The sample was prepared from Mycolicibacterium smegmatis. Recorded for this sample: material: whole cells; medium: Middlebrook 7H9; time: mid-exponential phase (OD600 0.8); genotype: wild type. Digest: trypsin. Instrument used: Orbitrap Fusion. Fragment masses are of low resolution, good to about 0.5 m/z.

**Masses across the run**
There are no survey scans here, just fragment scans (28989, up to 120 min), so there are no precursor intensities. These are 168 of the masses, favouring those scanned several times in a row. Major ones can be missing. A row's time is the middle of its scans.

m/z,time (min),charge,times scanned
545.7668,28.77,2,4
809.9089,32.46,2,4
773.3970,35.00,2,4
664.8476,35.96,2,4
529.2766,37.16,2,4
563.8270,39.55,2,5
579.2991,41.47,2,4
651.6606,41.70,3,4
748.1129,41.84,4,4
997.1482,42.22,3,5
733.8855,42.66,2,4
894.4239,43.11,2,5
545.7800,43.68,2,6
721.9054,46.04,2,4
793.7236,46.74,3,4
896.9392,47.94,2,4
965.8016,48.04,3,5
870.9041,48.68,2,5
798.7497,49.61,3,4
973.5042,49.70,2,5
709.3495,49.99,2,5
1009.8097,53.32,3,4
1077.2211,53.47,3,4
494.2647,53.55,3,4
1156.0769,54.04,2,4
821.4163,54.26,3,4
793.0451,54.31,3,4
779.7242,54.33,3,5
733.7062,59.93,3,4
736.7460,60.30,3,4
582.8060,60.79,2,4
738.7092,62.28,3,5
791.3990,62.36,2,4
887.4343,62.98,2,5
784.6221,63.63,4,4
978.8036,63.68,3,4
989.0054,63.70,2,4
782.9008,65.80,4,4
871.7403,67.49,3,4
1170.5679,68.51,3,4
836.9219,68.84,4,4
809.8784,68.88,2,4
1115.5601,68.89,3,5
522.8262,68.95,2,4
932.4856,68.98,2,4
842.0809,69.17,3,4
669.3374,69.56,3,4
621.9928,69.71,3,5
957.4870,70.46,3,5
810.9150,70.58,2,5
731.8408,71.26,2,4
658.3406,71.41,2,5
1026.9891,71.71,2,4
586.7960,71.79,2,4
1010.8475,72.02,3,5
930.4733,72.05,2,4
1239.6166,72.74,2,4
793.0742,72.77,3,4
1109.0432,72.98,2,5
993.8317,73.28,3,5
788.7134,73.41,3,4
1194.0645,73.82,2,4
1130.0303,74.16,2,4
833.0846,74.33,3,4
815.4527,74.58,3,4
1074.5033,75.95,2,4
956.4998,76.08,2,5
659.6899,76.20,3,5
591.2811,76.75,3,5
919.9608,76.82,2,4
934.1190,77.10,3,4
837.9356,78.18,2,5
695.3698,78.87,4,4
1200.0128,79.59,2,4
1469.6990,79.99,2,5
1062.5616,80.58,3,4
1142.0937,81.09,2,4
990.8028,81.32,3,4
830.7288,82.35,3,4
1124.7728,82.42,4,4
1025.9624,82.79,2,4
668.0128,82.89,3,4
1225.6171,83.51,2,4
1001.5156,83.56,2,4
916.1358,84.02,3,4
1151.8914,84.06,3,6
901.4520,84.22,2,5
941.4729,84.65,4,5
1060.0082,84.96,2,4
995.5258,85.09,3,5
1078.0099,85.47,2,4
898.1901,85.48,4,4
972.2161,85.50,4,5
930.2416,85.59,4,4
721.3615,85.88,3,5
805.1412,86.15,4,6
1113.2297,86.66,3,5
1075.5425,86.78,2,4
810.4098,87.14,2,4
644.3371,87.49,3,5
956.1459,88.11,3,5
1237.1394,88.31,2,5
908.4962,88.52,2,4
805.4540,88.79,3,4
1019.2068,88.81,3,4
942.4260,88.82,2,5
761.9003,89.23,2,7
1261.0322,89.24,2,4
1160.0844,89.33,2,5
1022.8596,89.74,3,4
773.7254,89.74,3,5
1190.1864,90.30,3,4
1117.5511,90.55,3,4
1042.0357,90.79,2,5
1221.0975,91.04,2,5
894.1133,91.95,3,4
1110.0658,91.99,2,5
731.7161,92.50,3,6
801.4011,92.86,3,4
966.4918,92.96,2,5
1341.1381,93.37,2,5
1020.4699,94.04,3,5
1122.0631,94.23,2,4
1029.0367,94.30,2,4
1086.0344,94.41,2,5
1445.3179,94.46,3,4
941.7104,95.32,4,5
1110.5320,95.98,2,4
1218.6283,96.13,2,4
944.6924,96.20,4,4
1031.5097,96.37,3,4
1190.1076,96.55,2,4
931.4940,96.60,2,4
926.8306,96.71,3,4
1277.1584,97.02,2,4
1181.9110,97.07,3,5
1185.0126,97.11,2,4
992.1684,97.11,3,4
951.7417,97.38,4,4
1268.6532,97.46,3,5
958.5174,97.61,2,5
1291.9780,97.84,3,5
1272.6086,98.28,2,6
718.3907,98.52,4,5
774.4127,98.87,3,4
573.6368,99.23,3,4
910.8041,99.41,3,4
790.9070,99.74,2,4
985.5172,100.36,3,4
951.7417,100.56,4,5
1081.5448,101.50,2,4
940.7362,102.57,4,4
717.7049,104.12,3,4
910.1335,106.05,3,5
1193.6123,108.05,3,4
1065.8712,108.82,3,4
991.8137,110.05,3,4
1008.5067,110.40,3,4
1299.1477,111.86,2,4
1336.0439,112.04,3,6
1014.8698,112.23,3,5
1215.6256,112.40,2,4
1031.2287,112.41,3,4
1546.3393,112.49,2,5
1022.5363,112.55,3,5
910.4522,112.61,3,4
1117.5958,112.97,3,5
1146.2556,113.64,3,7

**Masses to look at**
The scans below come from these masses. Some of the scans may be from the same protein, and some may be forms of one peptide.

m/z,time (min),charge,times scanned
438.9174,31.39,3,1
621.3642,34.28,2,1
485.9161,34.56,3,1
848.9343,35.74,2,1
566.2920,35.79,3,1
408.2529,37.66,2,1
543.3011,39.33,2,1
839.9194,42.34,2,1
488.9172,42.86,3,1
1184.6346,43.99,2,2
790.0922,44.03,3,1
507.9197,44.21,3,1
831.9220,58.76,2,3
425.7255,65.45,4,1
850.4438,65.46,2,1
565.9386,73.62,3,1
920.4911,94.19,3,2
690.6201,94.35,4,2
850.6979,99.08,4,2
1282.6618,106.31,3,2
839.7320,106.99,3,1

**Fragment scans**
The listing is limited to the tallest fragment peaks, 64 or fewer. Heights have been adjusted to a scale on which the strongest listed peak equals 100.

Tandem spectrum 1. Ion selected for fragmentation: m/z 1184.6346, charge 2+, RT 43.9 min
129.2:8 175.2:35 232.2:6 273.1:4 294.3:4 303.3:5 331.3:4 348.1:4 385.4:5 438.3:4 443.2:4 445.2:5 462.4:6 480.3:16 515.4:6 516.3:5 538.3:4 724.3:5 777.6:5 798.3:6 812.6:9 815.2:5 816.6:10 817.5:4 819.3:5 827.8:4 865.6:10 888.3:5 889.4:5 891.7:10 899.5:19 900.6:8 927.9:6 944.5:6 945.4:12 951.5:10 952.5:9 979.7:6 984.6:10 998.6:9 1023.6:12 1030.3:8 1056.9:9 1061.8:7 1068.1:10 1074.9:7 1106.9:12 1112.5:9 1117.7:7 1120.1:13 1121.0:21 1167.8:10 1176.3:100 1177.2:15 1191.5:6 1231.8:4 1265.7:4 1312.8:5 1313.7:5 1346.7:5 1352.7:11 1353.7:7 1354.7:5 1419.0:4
Explained peaks: y1 175.2, y8 899.5, b4 480.3, y20++ 1120.1, y17++ 945.4, b10 1112.5, y8 iso1 900.6, y4 515.4, b4-H2O 462.4, y3-NH3 385.4, y2 303.3, a12 1312.8
Possible sequences:
1) EGHRPPVPIEEVEPASEIVKR (90%)

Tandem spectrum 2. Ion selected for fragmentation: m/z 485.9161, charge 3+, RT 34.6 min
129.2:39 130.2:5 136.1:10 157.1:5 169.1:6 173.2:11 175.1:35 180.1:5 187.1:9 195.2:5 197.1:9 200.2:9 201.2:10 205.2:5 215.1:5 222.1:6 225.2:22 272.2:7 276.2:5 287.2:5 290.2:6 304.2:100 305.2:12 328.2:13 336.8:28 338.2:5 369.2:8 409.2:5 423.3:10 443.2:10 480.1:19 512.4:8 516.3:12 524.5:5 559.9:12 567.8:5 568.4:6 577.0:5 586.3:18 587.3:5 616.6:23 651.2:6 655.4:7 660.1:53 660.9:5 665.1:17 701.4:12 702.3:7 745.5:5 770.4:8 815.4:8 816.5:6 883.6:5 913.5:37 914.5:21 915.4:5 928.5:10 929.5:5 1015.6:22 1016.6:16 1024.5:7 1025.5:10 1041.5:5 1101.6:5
Explained peaks: y2 304.2, y11++ 660.1, y1 175.1, y5++ 336.8, y10++ 616.6, b2 225.2, precursor-H2O+++ 480.1, y9++ 559.9, y4 516.3, a2 197.1, y6-NH3 770.4, y5-NH3 655.4, b4++ 205.2, b10++ 577.0, y1-H2O 157.1, y9-NH3 1101.6, b4 409.2, y2-NH3 287.2, y8++ 524.5, b3 338.2
Possible sequences:
1) HSLAFLDRPDER (99%)

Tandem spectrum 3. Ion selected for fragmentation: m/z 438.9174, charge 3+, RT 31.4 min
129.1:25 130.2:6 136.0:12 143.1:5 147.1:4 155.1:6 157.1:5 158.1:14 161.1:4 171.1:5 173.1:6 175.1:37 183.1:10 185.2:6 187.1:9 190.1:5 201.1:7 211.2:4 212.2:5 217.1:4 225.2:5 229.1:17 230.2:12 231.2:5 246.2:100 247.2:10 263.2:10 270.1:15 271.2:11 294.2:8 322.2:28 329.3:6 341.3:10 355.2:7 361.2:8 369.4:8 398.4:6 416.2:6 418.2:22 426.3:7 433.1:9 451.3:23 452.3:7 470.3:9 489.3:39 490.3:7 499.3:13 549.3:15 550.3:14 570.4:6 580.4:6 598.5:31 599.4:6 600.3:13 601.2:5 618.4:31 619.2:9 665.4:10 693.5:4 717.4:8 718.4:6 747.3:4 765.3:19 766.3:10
Explained peaks: y2 246.2, y5 489.3, y1 175.1, y6 618.4, b6 598.5, y4 418.2, y2-NH3 229.1, y1-NH3 158.1, y6-H2O 600.3, b5 499.3, precursor-H2O+++ 433.1, y6 iso1 619.2, y7 717.4, y3 361.2, y5 iso1 490.3, b3 329.3, b6-H2O 580.4, b6 iso1 599.4, y6-H2O iso1 601.2, y1-H2O 157.1, b2-H2O 212.2
Possible sequences:
1) TKVGLVVEAGDAR (99%)

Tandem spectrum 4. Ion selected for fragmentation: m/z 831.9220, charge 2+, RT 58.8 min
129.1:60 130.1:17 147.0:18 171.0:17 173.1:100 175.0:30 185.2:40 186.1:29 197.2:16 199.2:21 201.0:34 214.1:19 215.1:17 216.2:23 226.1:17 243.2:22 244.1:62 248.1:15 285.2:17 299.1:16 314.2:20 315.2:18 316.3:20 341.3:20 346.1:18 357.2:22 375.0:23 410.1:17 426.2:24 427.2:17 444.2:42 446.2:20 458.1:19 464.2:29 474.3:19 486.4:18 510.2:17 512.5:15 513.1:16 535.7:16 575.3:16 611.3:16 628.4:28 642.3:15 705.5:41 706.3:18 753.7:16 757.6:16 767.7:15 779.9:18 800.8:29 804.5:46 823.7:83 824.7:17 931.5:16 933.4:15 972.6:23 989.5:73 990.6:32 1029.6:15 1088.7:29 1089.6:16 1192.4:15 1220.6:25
Explained peaks: a2 173.1, y10 989.5, y1-H2O 129.1, y8 804.5, b4 444.2, y7 705.5, b2 201.0, y10 iso1 990.6, y4 464.2, y11 1088.7, b4-H2O 426.2, y4-H2O 446.2, y7 iso1 706.3, b3 315.2, y1 147.0, y11 iso1 1089.6, b5 575.3, y2 248.1
Possible sequences:
1) TVNEMVGQVGALDTTK (99%)

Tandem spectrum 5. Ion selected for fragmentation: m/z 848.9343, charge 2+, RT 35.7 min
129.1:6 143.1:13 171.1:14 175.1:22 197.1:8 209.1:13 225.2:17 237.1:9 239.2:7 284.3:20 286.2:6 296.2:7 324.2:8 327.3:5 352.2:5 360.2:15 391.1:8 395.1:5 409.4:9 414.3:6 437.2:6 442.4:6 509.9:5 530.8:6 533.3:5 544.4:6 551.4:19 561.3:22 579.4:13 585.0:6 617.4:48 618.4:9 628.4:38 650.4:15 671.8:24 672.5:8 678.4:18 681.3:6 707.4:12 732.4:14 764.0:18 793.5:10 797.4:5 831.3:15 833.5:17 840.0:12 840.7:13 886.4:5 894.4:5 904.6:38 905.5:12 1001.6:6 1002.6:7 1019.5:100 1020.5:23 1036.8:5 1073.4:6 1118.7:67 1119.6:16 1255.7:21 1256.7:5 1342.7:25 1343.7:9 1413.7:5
Explained peaks: y10 1019.5, y11 1118.7, y6 617.4, y9 904.6, y12++ 628.4, y13 1342.7, y13++ 671.8, y10 iso1 1020.5, b6-H2O 561.3, y1 175.1, y12 1255.7, b3 284.3, a6 551.4, b7 678.4, y15++ 764.0, y8 833.5, y11 iso1 1119.6, y3 360.2, a7 650.4, y7 732.4, b2 171.1, a2 143.1, b6 579.4, y9 iso1 905.5, y14++ 707.4, precursor-H2O++ 840.0, b8 793.5, y13 iso1 1343.7, y6 iso1 618.4, y10-NH3 1002.6, y10-H2O 1001.6, a5 414.3, y2-NH3 286.2, y12 iso1 1256.7, a4 327.3, y9-H2O 886.4, y14 1413.7
Possible sequences:
1) GILASHVDATDSAVGQR (99%)

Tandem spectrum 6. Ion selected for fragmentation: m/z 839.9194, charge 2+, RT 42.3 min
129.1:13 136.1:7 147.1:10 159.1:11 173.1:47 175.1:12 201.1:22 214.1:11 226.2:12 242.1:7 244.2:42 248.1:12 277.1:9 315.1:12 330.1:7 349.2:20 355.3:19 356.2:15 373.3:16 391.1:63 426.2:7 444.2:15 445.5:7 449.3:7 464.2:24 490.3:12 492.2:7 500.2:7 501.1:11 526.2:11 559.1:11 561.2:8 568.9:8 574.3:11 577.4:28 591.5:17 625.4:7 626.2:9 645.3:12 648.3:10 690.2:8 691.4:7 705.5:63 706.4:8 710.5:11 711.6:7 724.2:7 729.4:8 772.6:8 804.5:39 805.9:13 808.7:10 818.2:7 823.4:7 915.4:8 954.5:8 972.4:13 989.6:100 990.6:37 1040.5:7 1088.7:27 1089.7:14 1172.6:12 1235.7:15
Compared with scan 4, this peptide measures about 15.99 Da heavier. The peaks in common include scan 4's b4, y1, y2, y4, y7, y8, y10 and y11. Moved by the same mass: that scan's b5 to 591.5.
Explained peaks: y10 989.6, y7 705.5, a2 173.1, y8 804.5, y10 iso1 990.6, y5 577.4, y11 1088.7, y4 464.2, b2 201.1, y3 349.2, b5 591.5, b4 444.2, y12 1235.7, y11 iso1 1089.7, y1-H2O 129.1, b3 315.1, y2 248.1, b5-NH3 574.3, y6 648.3, y1 147.1, b7-H2O 729.4, b6 690.2, y7 iso1 706.4, b4-H2O 426.2
Possible sequences:
1) TVNEM[Oxidation]VGQVGALDTTK (99%)

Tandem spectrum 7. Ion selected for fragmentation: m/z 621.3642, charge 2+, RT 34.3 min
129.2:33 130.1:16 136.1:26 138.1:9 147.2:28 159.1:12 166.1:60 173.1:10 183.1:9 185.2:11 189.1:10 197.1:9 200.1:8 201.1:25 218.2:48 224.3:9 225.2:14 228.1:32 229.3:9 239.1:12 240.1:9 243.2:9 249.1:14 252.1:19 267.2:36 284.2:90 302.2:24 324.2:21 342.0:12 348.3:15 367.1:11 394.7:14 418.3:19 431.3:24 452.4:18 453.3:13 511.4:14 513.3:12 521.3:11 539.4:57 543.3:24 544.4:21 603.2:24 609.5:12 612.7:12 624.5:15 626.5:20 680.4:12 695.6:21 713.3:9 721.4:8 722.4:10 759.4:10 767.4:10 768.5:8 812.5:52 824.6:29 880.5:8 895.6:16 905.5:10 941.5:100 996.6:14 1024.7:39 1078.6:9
Explained peaks: y2 218.2, b10 1024.7, a1 or y1-H2O 129.2, a2 228.1, b8 824.6, y1 147.2, y11++ 543.3, b7 695.6, y4 418.3, b9 895.6, b6 624.5, b5 511.4, precursor-H2O++ 612.7, b11-NH3 1078.6
Possible sequences:
1) RVLAAIAEAEAK (99%)

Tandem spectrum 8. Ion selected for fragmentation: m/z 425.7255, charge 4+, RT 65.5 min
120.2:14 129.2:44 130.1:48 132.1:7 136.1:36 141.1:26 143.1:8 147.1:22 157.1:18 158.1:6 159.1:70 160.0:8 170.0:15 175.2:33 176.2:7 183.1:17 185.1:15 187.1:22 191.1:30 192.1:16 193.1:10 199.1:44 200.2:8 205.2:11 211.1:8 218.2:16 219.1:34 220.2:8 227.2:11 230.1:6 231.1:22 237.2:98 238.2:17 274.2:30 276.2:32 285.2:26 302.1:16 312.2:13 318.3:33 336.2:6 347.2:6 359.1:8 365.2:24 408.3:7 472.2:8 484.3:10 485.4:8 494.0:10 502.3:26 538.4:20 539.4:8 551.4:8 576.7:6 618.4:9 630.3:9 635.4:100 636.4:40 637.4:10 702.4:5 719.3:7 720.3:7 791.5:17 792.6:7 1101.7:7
Explained peaks: imm(W) 159.1, y1-NH3 130.1, y1-H2O 129.2, a2 199.1, y4 502.3, y3 365.2, y1 147.1, y3++ 183.1, y2 218.2, imm(F) 120.2, b2 227.2, y8++ 494.0, y4-H2O 484.3, y5 630.3, y9++ 551.4, y9 1101.7, y3-H2O 347.2
Possible sequences:
1) ILADWDNELKHFAK (99%)

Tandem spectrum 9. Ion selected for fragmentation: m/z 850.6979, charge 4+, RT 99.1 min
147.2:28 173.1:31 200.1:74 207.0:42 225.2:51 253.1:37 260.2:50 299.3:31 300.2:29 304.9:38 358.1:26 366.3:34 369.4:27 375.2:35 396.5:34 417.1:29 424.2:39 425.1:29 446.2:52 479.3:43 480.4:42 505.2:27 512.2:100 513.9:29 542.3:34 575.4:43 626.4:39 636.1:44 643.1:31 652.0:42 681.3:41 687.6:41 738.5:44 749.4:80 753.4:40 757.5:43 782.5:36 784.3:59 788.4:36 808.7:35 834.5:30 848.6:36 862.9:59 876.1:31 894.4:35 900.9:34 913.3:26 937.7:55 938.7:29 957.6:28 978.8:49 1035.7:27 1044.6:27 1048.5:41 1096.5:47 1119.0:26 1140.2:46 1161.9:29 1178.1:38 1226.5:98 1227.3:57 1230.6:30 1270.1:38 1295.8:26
Explained peaks: y4 512.2, y21++ 1226.5, b8 749.4, b22+++ 784.3, y8 937.7, b2 225.2, y2 260.2, y6 738.5, y19+++ 753.4, y22++ 1270.1, y20++ 1178.1, y3 375.2, a9 834.5, y8 iso1 938.7, y1 147.2, b20-H2O++ 1044.6, y3-NH3 358.1
Possible sequences:
1) HSTPGVGLISPPPHHDIYSIEDLAQLIHDLK (99%)

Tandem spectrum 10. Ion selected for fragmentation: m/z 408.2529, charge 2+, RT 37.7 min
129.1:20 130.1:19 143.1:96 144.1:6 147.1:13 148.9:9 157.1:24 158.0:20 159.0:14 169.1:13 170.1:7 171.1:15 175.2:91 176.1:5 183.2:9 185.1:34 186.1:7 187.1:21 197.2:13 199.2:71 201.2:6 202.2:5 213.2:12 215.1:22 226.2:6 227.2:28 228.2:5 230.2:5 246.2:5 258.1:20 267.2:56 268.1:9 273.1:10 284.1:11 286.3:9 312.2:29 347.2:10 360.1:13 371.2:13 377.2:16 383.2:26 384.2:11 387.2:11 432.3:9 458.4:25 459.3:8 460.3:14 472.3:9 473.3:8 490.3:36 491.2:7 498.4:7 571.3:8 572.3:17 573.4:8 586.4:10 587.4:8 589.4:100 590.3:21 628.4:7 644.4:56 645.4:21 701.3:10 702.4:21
Explained peaks: y5 589.4, y1 175.2, a2 199.2, y4 490.3, b2 227.2, y5 iso1 590.3, y6 702.4, y5-NH3 572.3, y3 377.2, y3-NH3 360.1, y2-NH3 273.1, y5-H2O 571.3, y5-NH3 iso1 573.4, y4 iso1 491.2, a5 498.4
Possible sequences:
1) IIVLSDR (50%)
2) ILVLSDR (50%)
The I/L forms fit the peaks equally well.

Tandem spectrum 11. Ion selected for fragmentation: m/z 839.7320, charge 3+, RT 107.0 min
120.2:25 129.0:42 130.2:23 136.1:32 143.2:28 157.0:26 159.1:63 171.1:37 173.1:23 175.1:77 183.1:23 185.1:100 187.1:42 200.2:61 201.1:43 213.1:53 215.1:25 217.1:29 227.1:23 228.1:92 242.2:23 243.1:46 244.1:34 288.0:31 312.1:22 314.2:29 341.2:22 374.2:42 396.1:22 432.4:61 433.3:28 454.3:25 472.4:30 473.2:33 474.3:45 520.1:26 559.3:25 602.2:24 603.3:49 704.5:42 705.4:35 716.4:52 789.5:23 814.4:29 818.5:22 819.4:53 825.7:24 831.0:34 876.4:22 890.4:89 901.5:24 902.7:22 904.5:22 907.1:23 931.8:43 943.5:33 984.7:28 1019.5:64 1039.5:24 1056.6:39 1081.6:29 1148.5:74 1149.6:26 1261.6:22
Explained peaks: b2 228.1, y7 890.4, y1 175.1, y9 1148.5, y8 1019.5, imm(W) 159.1, a2 200.2, y6 819.4, y4 603.3, y3 474.3, y5 704.5, b9 1056.6, b8 943.5, b8++ 472.4, a3 314.2, b7 814.4, y1-H2O 157.0, y9 iso1 1149.6, b9-NH3 1039.5, y10 1261.6
Possible sequences:
1) NLNPEM[Oxidation]VEIEALEEADTEWLR (99%)

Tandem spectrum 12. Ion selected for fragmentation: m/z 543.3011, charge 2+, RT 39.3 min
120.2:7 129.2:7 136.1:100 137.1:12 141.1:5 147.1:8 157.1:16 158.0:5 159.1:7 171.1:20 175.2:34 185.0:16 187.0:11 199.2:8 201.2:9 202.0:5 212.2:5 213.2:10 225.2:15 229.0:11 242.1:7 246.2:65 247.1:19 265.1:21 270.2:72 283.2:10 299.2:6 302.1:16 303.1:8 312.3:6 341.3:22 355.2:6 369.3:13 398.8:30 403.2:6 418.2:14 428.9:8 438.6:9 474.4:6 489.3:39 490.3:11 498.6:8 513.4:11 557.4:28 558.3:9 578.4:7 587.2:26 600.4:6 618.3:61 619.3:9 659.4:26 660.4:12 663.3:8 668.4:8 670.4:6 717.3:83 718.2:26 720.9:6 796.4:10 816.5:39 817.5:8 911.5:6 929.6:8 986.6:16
Compared with scan 3, this peptide measures about 229.14 Da lighter. The peaks in common include that scan's y1, y2, y4, y5, y6 and y7. Moved by the same mass: scan 3's b5 to 270.2 (b3 here), b6 to 369.3 (b4 here).
Explained peaks: y7 717.3, b3 270.2, y2 246.2, y6 618.3, y5 489.3, y8 816.5, y1 175.2, y7 iso1 718.2, a4 341.3, y10 986.6, b2 157.1, y4 418.2, b4 369.3, y5 iso1 490.3, y6 iso1 619.3, b7 668.4, y8 iso1 817.5, y9 929.6, a2 129.2, a3 242.1, y6-H2O 600.4
Possible sequences:
1) VGLVVEAGDAR (99%)

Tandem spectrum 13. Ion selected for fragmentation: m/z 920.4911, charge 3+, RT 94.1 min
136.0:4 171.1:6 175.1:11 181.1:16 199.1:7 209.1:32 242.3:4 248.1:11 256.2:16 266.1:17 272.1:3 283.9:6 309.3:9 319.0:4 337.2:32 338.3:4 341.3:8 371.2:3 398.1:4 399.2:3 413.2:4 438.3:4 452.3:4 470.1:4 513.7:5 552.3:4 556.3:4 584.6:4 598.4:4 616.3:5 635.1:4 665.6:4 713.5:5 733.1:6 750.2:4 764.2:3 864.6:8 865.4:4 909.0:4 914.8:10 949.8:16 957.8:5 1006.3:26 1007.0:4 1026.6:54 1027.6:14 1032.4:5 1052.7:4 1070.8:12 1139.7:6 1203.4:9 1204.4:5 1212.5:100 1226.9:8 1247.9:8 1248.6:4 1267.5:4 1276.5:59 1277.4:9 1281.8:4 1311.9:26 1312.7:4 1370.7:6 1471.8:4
Explained peaks: y21++ 1212.5, y23++ 1276.5, b2 209.1, b4 337.2, y24++ 1311.9, y18++ 1006.3, b3 266.1, y17++ 949.8, a2 181.1, y19++ 1070.8, y1 175.1, b3-H2O 248.1, precursor-H2O+++ 914.8, y21-H2O++ 1203.4, y15++ 864.6, b23-H2O++ 1226.9, y22++ 1247.9, b10 1032.4, y5 616.3, y6-NH3 713.5, y11-NH3 1281.8, b11++ 552.3, y5-H2O 598.4, y9-NH3 1052.7, y2-H2O 272.1
Possible sequences:
1) HAGAPWELGLAETQQTLLLNGLRDR (99%)

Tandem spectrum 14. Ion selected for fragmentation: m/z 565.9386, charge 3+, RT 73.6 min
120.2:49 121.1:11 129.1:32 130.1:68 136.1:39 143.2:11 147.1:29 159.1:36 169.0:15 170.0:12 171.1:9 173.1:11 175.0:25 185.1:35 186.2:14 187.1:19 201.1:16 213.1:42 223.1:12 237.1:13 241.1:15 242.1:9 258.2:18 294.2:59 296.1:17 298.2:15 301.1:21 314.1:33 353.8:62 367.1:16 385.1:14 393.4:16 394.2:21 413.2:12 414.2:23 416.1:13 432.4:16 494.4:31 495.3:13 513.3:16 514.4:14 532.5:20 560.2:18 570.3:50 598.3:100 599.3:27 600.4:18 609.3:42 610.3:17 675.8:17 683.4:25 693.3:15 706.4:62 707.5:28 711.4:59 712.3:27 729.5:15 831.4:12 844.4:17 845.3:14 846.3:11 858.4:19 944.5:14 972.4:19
Explained peaks: b5-H2O 598.3, y1-NH3 130.1, y6 706.4, y6++ 353.8, y2 294.2, imm(F) 120.2, y5 609.3, imm(Y) 136.1, a2 159.1, y1-H2O 129.1, y4 494.4, y1 147.1, y6 iso1 707.5, b5-H2O iso1 599.3, b7-H2O 858.4, b2 187.1, precursor-H2O+++ 560.2, y5 iso1 610.3, y3 393.4, b6 729.5, b3-H2O 298.2, b2-H2O 169.0, y4 iso1 495.3
Possible sequences:
1) EGEYHLFNPDTVFK (99%)

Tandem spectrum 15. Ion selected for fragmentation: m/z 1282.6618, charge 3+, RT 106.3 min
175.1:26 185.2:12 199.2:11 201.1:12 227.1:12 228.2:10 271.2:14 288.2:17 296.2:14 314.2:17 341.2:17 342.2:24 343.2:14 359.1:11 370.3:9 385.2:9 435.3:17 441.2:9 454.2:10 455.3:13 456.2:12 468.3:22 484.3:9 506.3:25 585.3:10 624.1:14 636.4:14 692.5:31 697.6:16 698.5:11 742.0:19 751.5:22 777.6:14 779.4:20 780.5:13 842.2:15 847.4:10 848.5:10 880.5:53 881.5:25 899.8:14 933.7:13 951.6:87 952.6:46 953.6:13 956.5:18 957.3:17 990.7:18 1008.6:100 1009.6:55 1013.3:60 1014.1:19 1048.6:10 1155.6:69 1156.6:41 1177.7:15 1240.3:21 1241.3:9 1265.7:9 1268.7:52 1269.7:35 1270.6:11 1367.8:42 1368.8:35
Explained peaks: y10 1008.6, y9 or b9 951.6, y11 1155.6, b19++ 1013.3, y10 iso1 1009.6, y8 or b8 880.5, y12 1268.7, y13 1367.8, y11 iso1 1156.6, y12 iso1 1269.7, y13 iso1 1368.8, y6 692.5, y1 175.1, y4 506.3, b4 468.3, b7 751.5, b24++ 1240.3, y7 779.4, b14++ 742.0, b18++ 956.5, y2 288.2, y3 435.3, b11 1177.7, b16++ 842.2, b17++ 899.8, b15++ 777.6, b6 636.4, a2 185.2, b10 1048.6
Possible sequences:
1) IVVRPADEAPESFAAEDNIIAGNVVLFGATSGEAFLR (99%)

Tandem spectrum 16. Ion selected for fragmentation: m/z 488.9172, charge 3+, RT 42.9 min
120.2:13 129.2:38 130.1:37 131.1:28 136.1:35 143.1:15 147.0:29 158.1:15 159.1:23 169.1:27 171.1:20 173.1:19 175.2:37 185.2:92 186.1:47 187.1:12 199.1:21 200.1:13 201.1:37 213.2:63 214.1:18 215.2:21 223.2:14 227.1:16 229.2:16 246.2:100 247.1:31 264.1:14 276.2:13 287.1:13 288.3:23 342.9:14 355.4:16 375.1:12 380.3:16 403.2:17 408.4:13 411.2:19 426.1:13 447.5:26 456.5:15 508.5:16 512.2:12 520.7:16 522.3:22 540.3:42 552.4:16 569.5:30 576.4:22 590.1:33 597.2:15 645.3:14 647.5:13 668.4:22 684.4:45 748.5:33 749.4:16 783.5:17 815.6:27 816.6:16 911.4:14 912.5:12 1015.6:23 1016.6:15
Explained peaks: y4 540.3, y1-H2O 129.2, imm(Y) 136.1, y9++ 590.1, y1 147.0, y6 815.6, b2 159.1, y8 1015.6, y4-H2O 522.3, y5 668.4, y3 411.2, y8++ 508.5, y6 iso1 816.6, y8 iso1 1016.6, b3 287.1, imm(F) 120.2, y6++ 408.4
Possible sequences:
1) TGQYSIFKEYTK (99%)

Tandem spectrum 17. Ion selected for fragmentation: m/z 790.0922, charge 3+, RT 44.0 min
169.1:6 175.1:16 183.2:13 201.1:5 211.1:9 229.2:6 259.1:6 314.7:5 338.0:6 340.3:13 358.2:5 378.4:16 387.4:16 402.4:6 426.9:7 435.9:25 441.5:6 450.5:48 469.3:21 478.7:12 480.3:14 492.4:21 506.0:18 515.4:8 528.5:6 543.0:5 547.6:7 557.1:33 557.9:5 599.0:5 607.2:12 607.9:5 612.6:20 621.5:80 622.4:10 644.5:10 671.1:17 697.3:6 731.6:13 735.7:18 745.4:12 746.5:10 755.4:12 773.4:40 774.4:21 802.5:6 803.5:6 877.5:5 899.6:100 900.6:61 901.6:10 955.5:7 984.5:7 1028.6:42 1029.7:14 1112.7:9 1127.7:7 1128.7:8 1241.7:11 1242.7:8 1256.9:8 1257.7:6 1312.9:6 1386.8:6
Same neutral mass as scan 1, in a different charge state and at about the same time. The peaks in common include that scan's b4, b10, y1, y4 and y8.
Explained peaks: y8 899.6, b11++ 621.5, y8 iso1 900.6, y8++ 450.5, y9 1028.6, b7 773.4, b10++ 557.1, b8++ 435.9, b9++ 492.4, b7 iso1 774.4, b13++ 735.7, b12++ 671.1, b7++ 387.4, y1 175.1, b4 480.3, y9 iso1 1029.7, y6 731.6, a7 745.4, b7-H2O 755.4, b11 1241.7, y5 644.5, b10 1112.7, y4 515.4, b11 iso1 1242.7, y10 1127.7, a9 955.5, b2-H2O 169.1, y3 402.4, y7 802.5
Possible sequences:
1) EGHRPPVPIEEVEPASEIVKR (99%)

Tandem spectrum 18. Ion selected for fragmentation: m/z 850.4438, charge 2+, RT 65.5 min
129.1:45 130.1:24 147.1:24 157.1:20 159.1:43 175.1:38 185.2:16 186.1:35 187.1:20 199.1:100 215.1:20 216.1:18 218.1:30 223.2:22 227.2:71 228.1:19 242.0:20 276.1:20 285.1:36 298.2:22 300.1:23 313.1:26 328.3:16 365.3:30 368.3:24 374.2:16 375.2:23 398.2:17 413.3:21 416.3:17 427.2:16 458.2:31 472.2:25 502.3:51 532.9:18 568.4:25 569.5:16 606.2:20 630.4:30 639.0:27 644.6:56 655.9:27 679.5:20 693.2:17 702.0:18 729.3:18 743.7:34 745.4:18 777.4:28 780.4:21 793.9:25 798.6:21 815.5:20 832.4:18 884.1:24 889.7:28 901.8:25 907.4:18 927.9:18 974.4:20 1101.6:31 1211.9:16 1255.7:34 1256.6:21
Same neutral mass as scan 8, at another charge and at about the same time. The peaks in common include scan 8's b2, y1, y2, y3, y4, y5 and y9.
Explained peaks: a2 199.1, b2 227.2, y10++ 644.6, y4 502.3, y1-H2O 129.1, imm(W) 159.1, y6 743.7, y9 1101.6, y3 365.3, y5 630.4, y2 218.1, b13++ 777.4, y13++ 793.9, y1 147.1, b3 298.2, b4 413.3, y11++ 702.0
Possible sequences:
1) ILADWDNELKHFAK (99%)

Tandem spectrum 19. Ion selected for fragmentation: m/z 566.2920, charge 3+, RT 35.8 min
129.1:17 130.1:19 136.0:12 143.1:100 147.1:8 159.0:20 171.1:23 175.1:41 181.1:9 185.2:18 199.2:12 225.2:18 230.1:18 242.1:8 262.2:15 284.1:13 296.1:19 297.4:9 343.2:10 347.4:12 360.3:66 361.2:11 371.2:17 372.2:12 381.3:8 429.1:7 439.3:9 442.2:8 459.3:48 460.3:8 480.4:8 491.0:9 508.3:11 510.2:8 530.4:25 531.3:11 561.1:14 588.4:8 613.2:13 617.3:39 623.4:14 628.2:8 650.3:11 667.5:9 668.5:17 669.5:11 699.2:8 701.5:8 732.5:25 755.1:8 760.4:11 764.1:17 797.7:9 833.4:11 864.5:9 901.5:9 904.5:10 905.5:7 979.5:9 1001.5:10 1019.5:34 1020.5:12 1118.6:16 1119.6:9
The same neutral mass as scan 5, in a different charge state and at about the same time. The peaks in common include that scan's y6, y7, y8, y9, y10, y11, y12++ and y15++.
Explained peaks: a2 143.1, y3 360.3, y4 459.3, y1 175.1, y6 617.3, y10 1019.5, y5 530.4, y7 732.5, b2 171.1, y4++ 230.1, y15++ 764.1, y11 1118.6, b3 284.1, y10 iso1 1020.5, y8 833.4, y5 iso1 531.3, y3 iso1 361.2, y3-NH3 343.2, y9 904.5, y10-H2O 1001.5, y11 iso1 1119.6, b9 864.5, y12++ 628.2, y10++ 510.2, y4 iso1 460.3, y15-H2O++ 755.1, y9 iso1 905.5
Possible sequences:
1) GILASHVDATDSAVGQR (99%)

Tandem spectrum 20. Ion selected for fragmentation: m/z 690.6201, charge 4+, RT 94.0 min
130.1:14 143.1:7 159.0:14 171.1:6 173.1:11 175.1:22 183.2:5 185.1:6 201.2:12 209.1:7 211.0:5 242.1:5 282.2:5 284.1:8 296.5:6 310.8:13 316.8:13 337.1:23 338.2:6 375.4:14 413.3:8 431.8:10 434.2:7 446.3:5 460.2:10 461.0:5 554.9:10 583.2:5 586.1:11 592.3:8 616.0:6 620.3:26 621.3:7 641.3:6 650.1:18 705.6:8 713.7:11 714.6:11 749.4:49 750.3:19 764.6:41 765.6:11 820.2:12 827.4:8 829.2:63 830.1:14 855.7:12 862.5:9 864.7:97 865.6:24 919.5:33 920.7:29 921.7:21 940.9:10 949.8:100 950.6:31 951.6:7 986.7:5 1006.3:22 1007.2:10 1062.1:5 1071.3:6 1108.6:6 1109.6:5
The same neutral mass as scan 13, at another charge and at about the same time. Recurring here: scan 13's b2, b4, y1, y15++, y17++ and y18++.
Explained peaks: y17++ 949.8, y15++ 864.7, y14++ 829.2, b7 749.4, y13++ 764.6, b9 919.5, b6 620.3, b4 337.1, y1 175.1, y18++ 1006.3, b7 iso1 750.3, y11++ 650.1, b7++ 375.4, imm(W) 159.0, b6++ 310.8, y15-H2O++ 855.7, y14-H2O++ 820.2, y10++ 586.1, b9++ 460.2, b8++ 431.8, b8 862.5, a6 592.3, b5 434.2, b6 iso1 621.3, b2 209.1, y3 446.3
Possible sequences:
1) HAGAPWELGLAETQQTLLLNGLRDR (99%)

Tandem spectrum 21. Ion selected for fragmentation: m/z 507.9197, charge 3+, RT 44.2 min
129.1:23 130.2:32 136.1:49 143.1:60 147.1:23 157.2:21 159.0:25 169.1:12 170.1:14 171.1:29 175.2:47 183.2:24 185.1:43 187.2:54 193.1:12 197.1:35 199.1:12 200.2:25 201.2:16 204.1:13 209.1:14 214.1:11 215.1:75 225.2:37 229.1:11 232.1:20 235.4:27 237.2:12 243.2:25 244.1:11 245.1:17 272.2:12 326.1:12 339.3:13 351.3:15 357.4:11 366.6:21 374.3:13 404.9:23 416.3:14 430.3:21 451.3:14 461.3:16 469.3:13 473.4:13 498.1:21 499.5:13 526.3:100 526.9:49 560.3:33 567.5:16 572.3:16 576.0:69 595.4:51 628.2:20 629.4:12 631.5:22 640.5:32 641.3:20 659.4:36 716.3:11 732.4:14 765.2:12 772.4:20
Explained peaks: y8++ 526.3, a2 215.1, y9++ 576.0, imm(Y) 136.1, y1 175.2, b2-H2O 225.2, y10++ 640.5, imm(W) 159.0, b2 243.2, y7++ 498.1, y6++ 469.3
Possible sequences:
1) ELEVGGEYQWRR (99%)

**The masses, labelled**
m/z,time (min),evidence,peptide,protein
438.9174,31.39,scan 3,TKVGLVVEAGDAR,Ferredoxin-dependent glutamate synthase 1 (A0R684)
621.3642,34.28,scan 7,RVLAAIAEAEAK,Ferredoxin-dependent glutamate synthase 1 (A0R684)
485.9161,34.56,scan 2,HSLAFLDRPDER,Ferredoxin-dependent glutamate synthase 1 (A0R684)
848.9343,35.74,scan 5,GILASHVDATDSAVGQR,Ferredoxin-dependent glutamate synthase 1 (A0R684)
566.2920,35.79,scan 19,GILASHVDATDSAVGQR,Ferredoxin-dependent glutamate synthase 1 (A0R684)
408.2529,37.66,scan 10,IIVLSDR (I or L uncertain),Ferredoxin-dependent glutamate synthase 1 (A0R684)
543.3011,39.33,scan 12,VGLVVEAGDAR,Ferredoxin-dependent glutamate synthase 1 (A0R684)
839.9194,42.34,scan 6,TVNEM[Oxidation]VGQVGALDTTK,Ferredoxin-dependent glutamate synthase 1 (A0R684)
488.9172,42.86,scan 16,TGQYSIFKEYTK,Ferredoxin-dependent glutamate synthase 1 (A0R684)
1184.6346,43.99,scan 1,EGHRPPVPIEEVEPASEIVKR,Ferredoxin-dependent glutamate synthase 1 (A0R684)
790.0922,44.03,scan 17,EGHRPPVPIEEVEPASEIVKR,Ferredoxin-dependent glutamate synthase 1 (A0R684)
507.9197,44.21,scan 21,ELEVGGEYQWRR,Ferredoxin-dependent glutamate synthase 1 (A0R684)
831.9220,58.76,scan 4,TVNEMVGQVGALDTTK,Ferredoxin-dependent glutamate synthase 1 (A0R684)
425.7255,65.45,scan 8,ILADWDNELKHFAK,Ferredoxin-dependent glutamate synthase 1 (A0R684)
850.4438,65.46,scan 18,ILADWDNELKHFAK,Ferredoxin-dependent glutamate synthase 1 (A0R684)
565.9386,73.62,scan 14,EGEYHLFNPDTVFK,Ferredoxin-dependent glutamate synthase 1 (A0R684)
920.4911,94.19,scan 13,HAGAPWELGLAETQQTLLLNGLRDR,Ferredoxin-dependent glutamate synthase 1 (A0R684)
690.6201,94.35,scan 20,HAGAPWELGLAETQQTLLLNGLRDR,Ferredoxin-dependent glutamate synthase 1 (A0R684)
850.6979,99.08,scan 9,HSTPGVGLISPPPHHDIYSIEDLAQLIHDLK,Ferredoxin-dependent glutamate synthase 1 (A0R684)
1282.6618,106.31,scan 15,IVVRPADEAPESFAAEDNIIAGNVVLFGATSGEAFLR,Ferredoxin-dependent glutamate synthase 1 (A0R684)
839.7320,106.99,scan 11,NLNPEM[Oxidation]VEIEALEEADTEWLR,Ferredoxin-dependent glutamate synthase 1 (A0R684)

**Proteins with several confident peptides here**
- Scans 1, 2, 3, 4, 5, 6, 7, 8, 9, 10, 11, 12, 13, 14, 15, 16, 17, 18, 19, 20 and 21: 16 peptides of Ferredoxin-dependent glutamate synthase 1 (MSMEG_6459, A0R684). These scans cover residues 641-647, 676-688, 800-811, 815-840, 847-858, 878-898, 1004-1034, 1086-1110, 1203-1218, 1354-1390, 1455-1506 and 1514-1525 of its 1542 residues.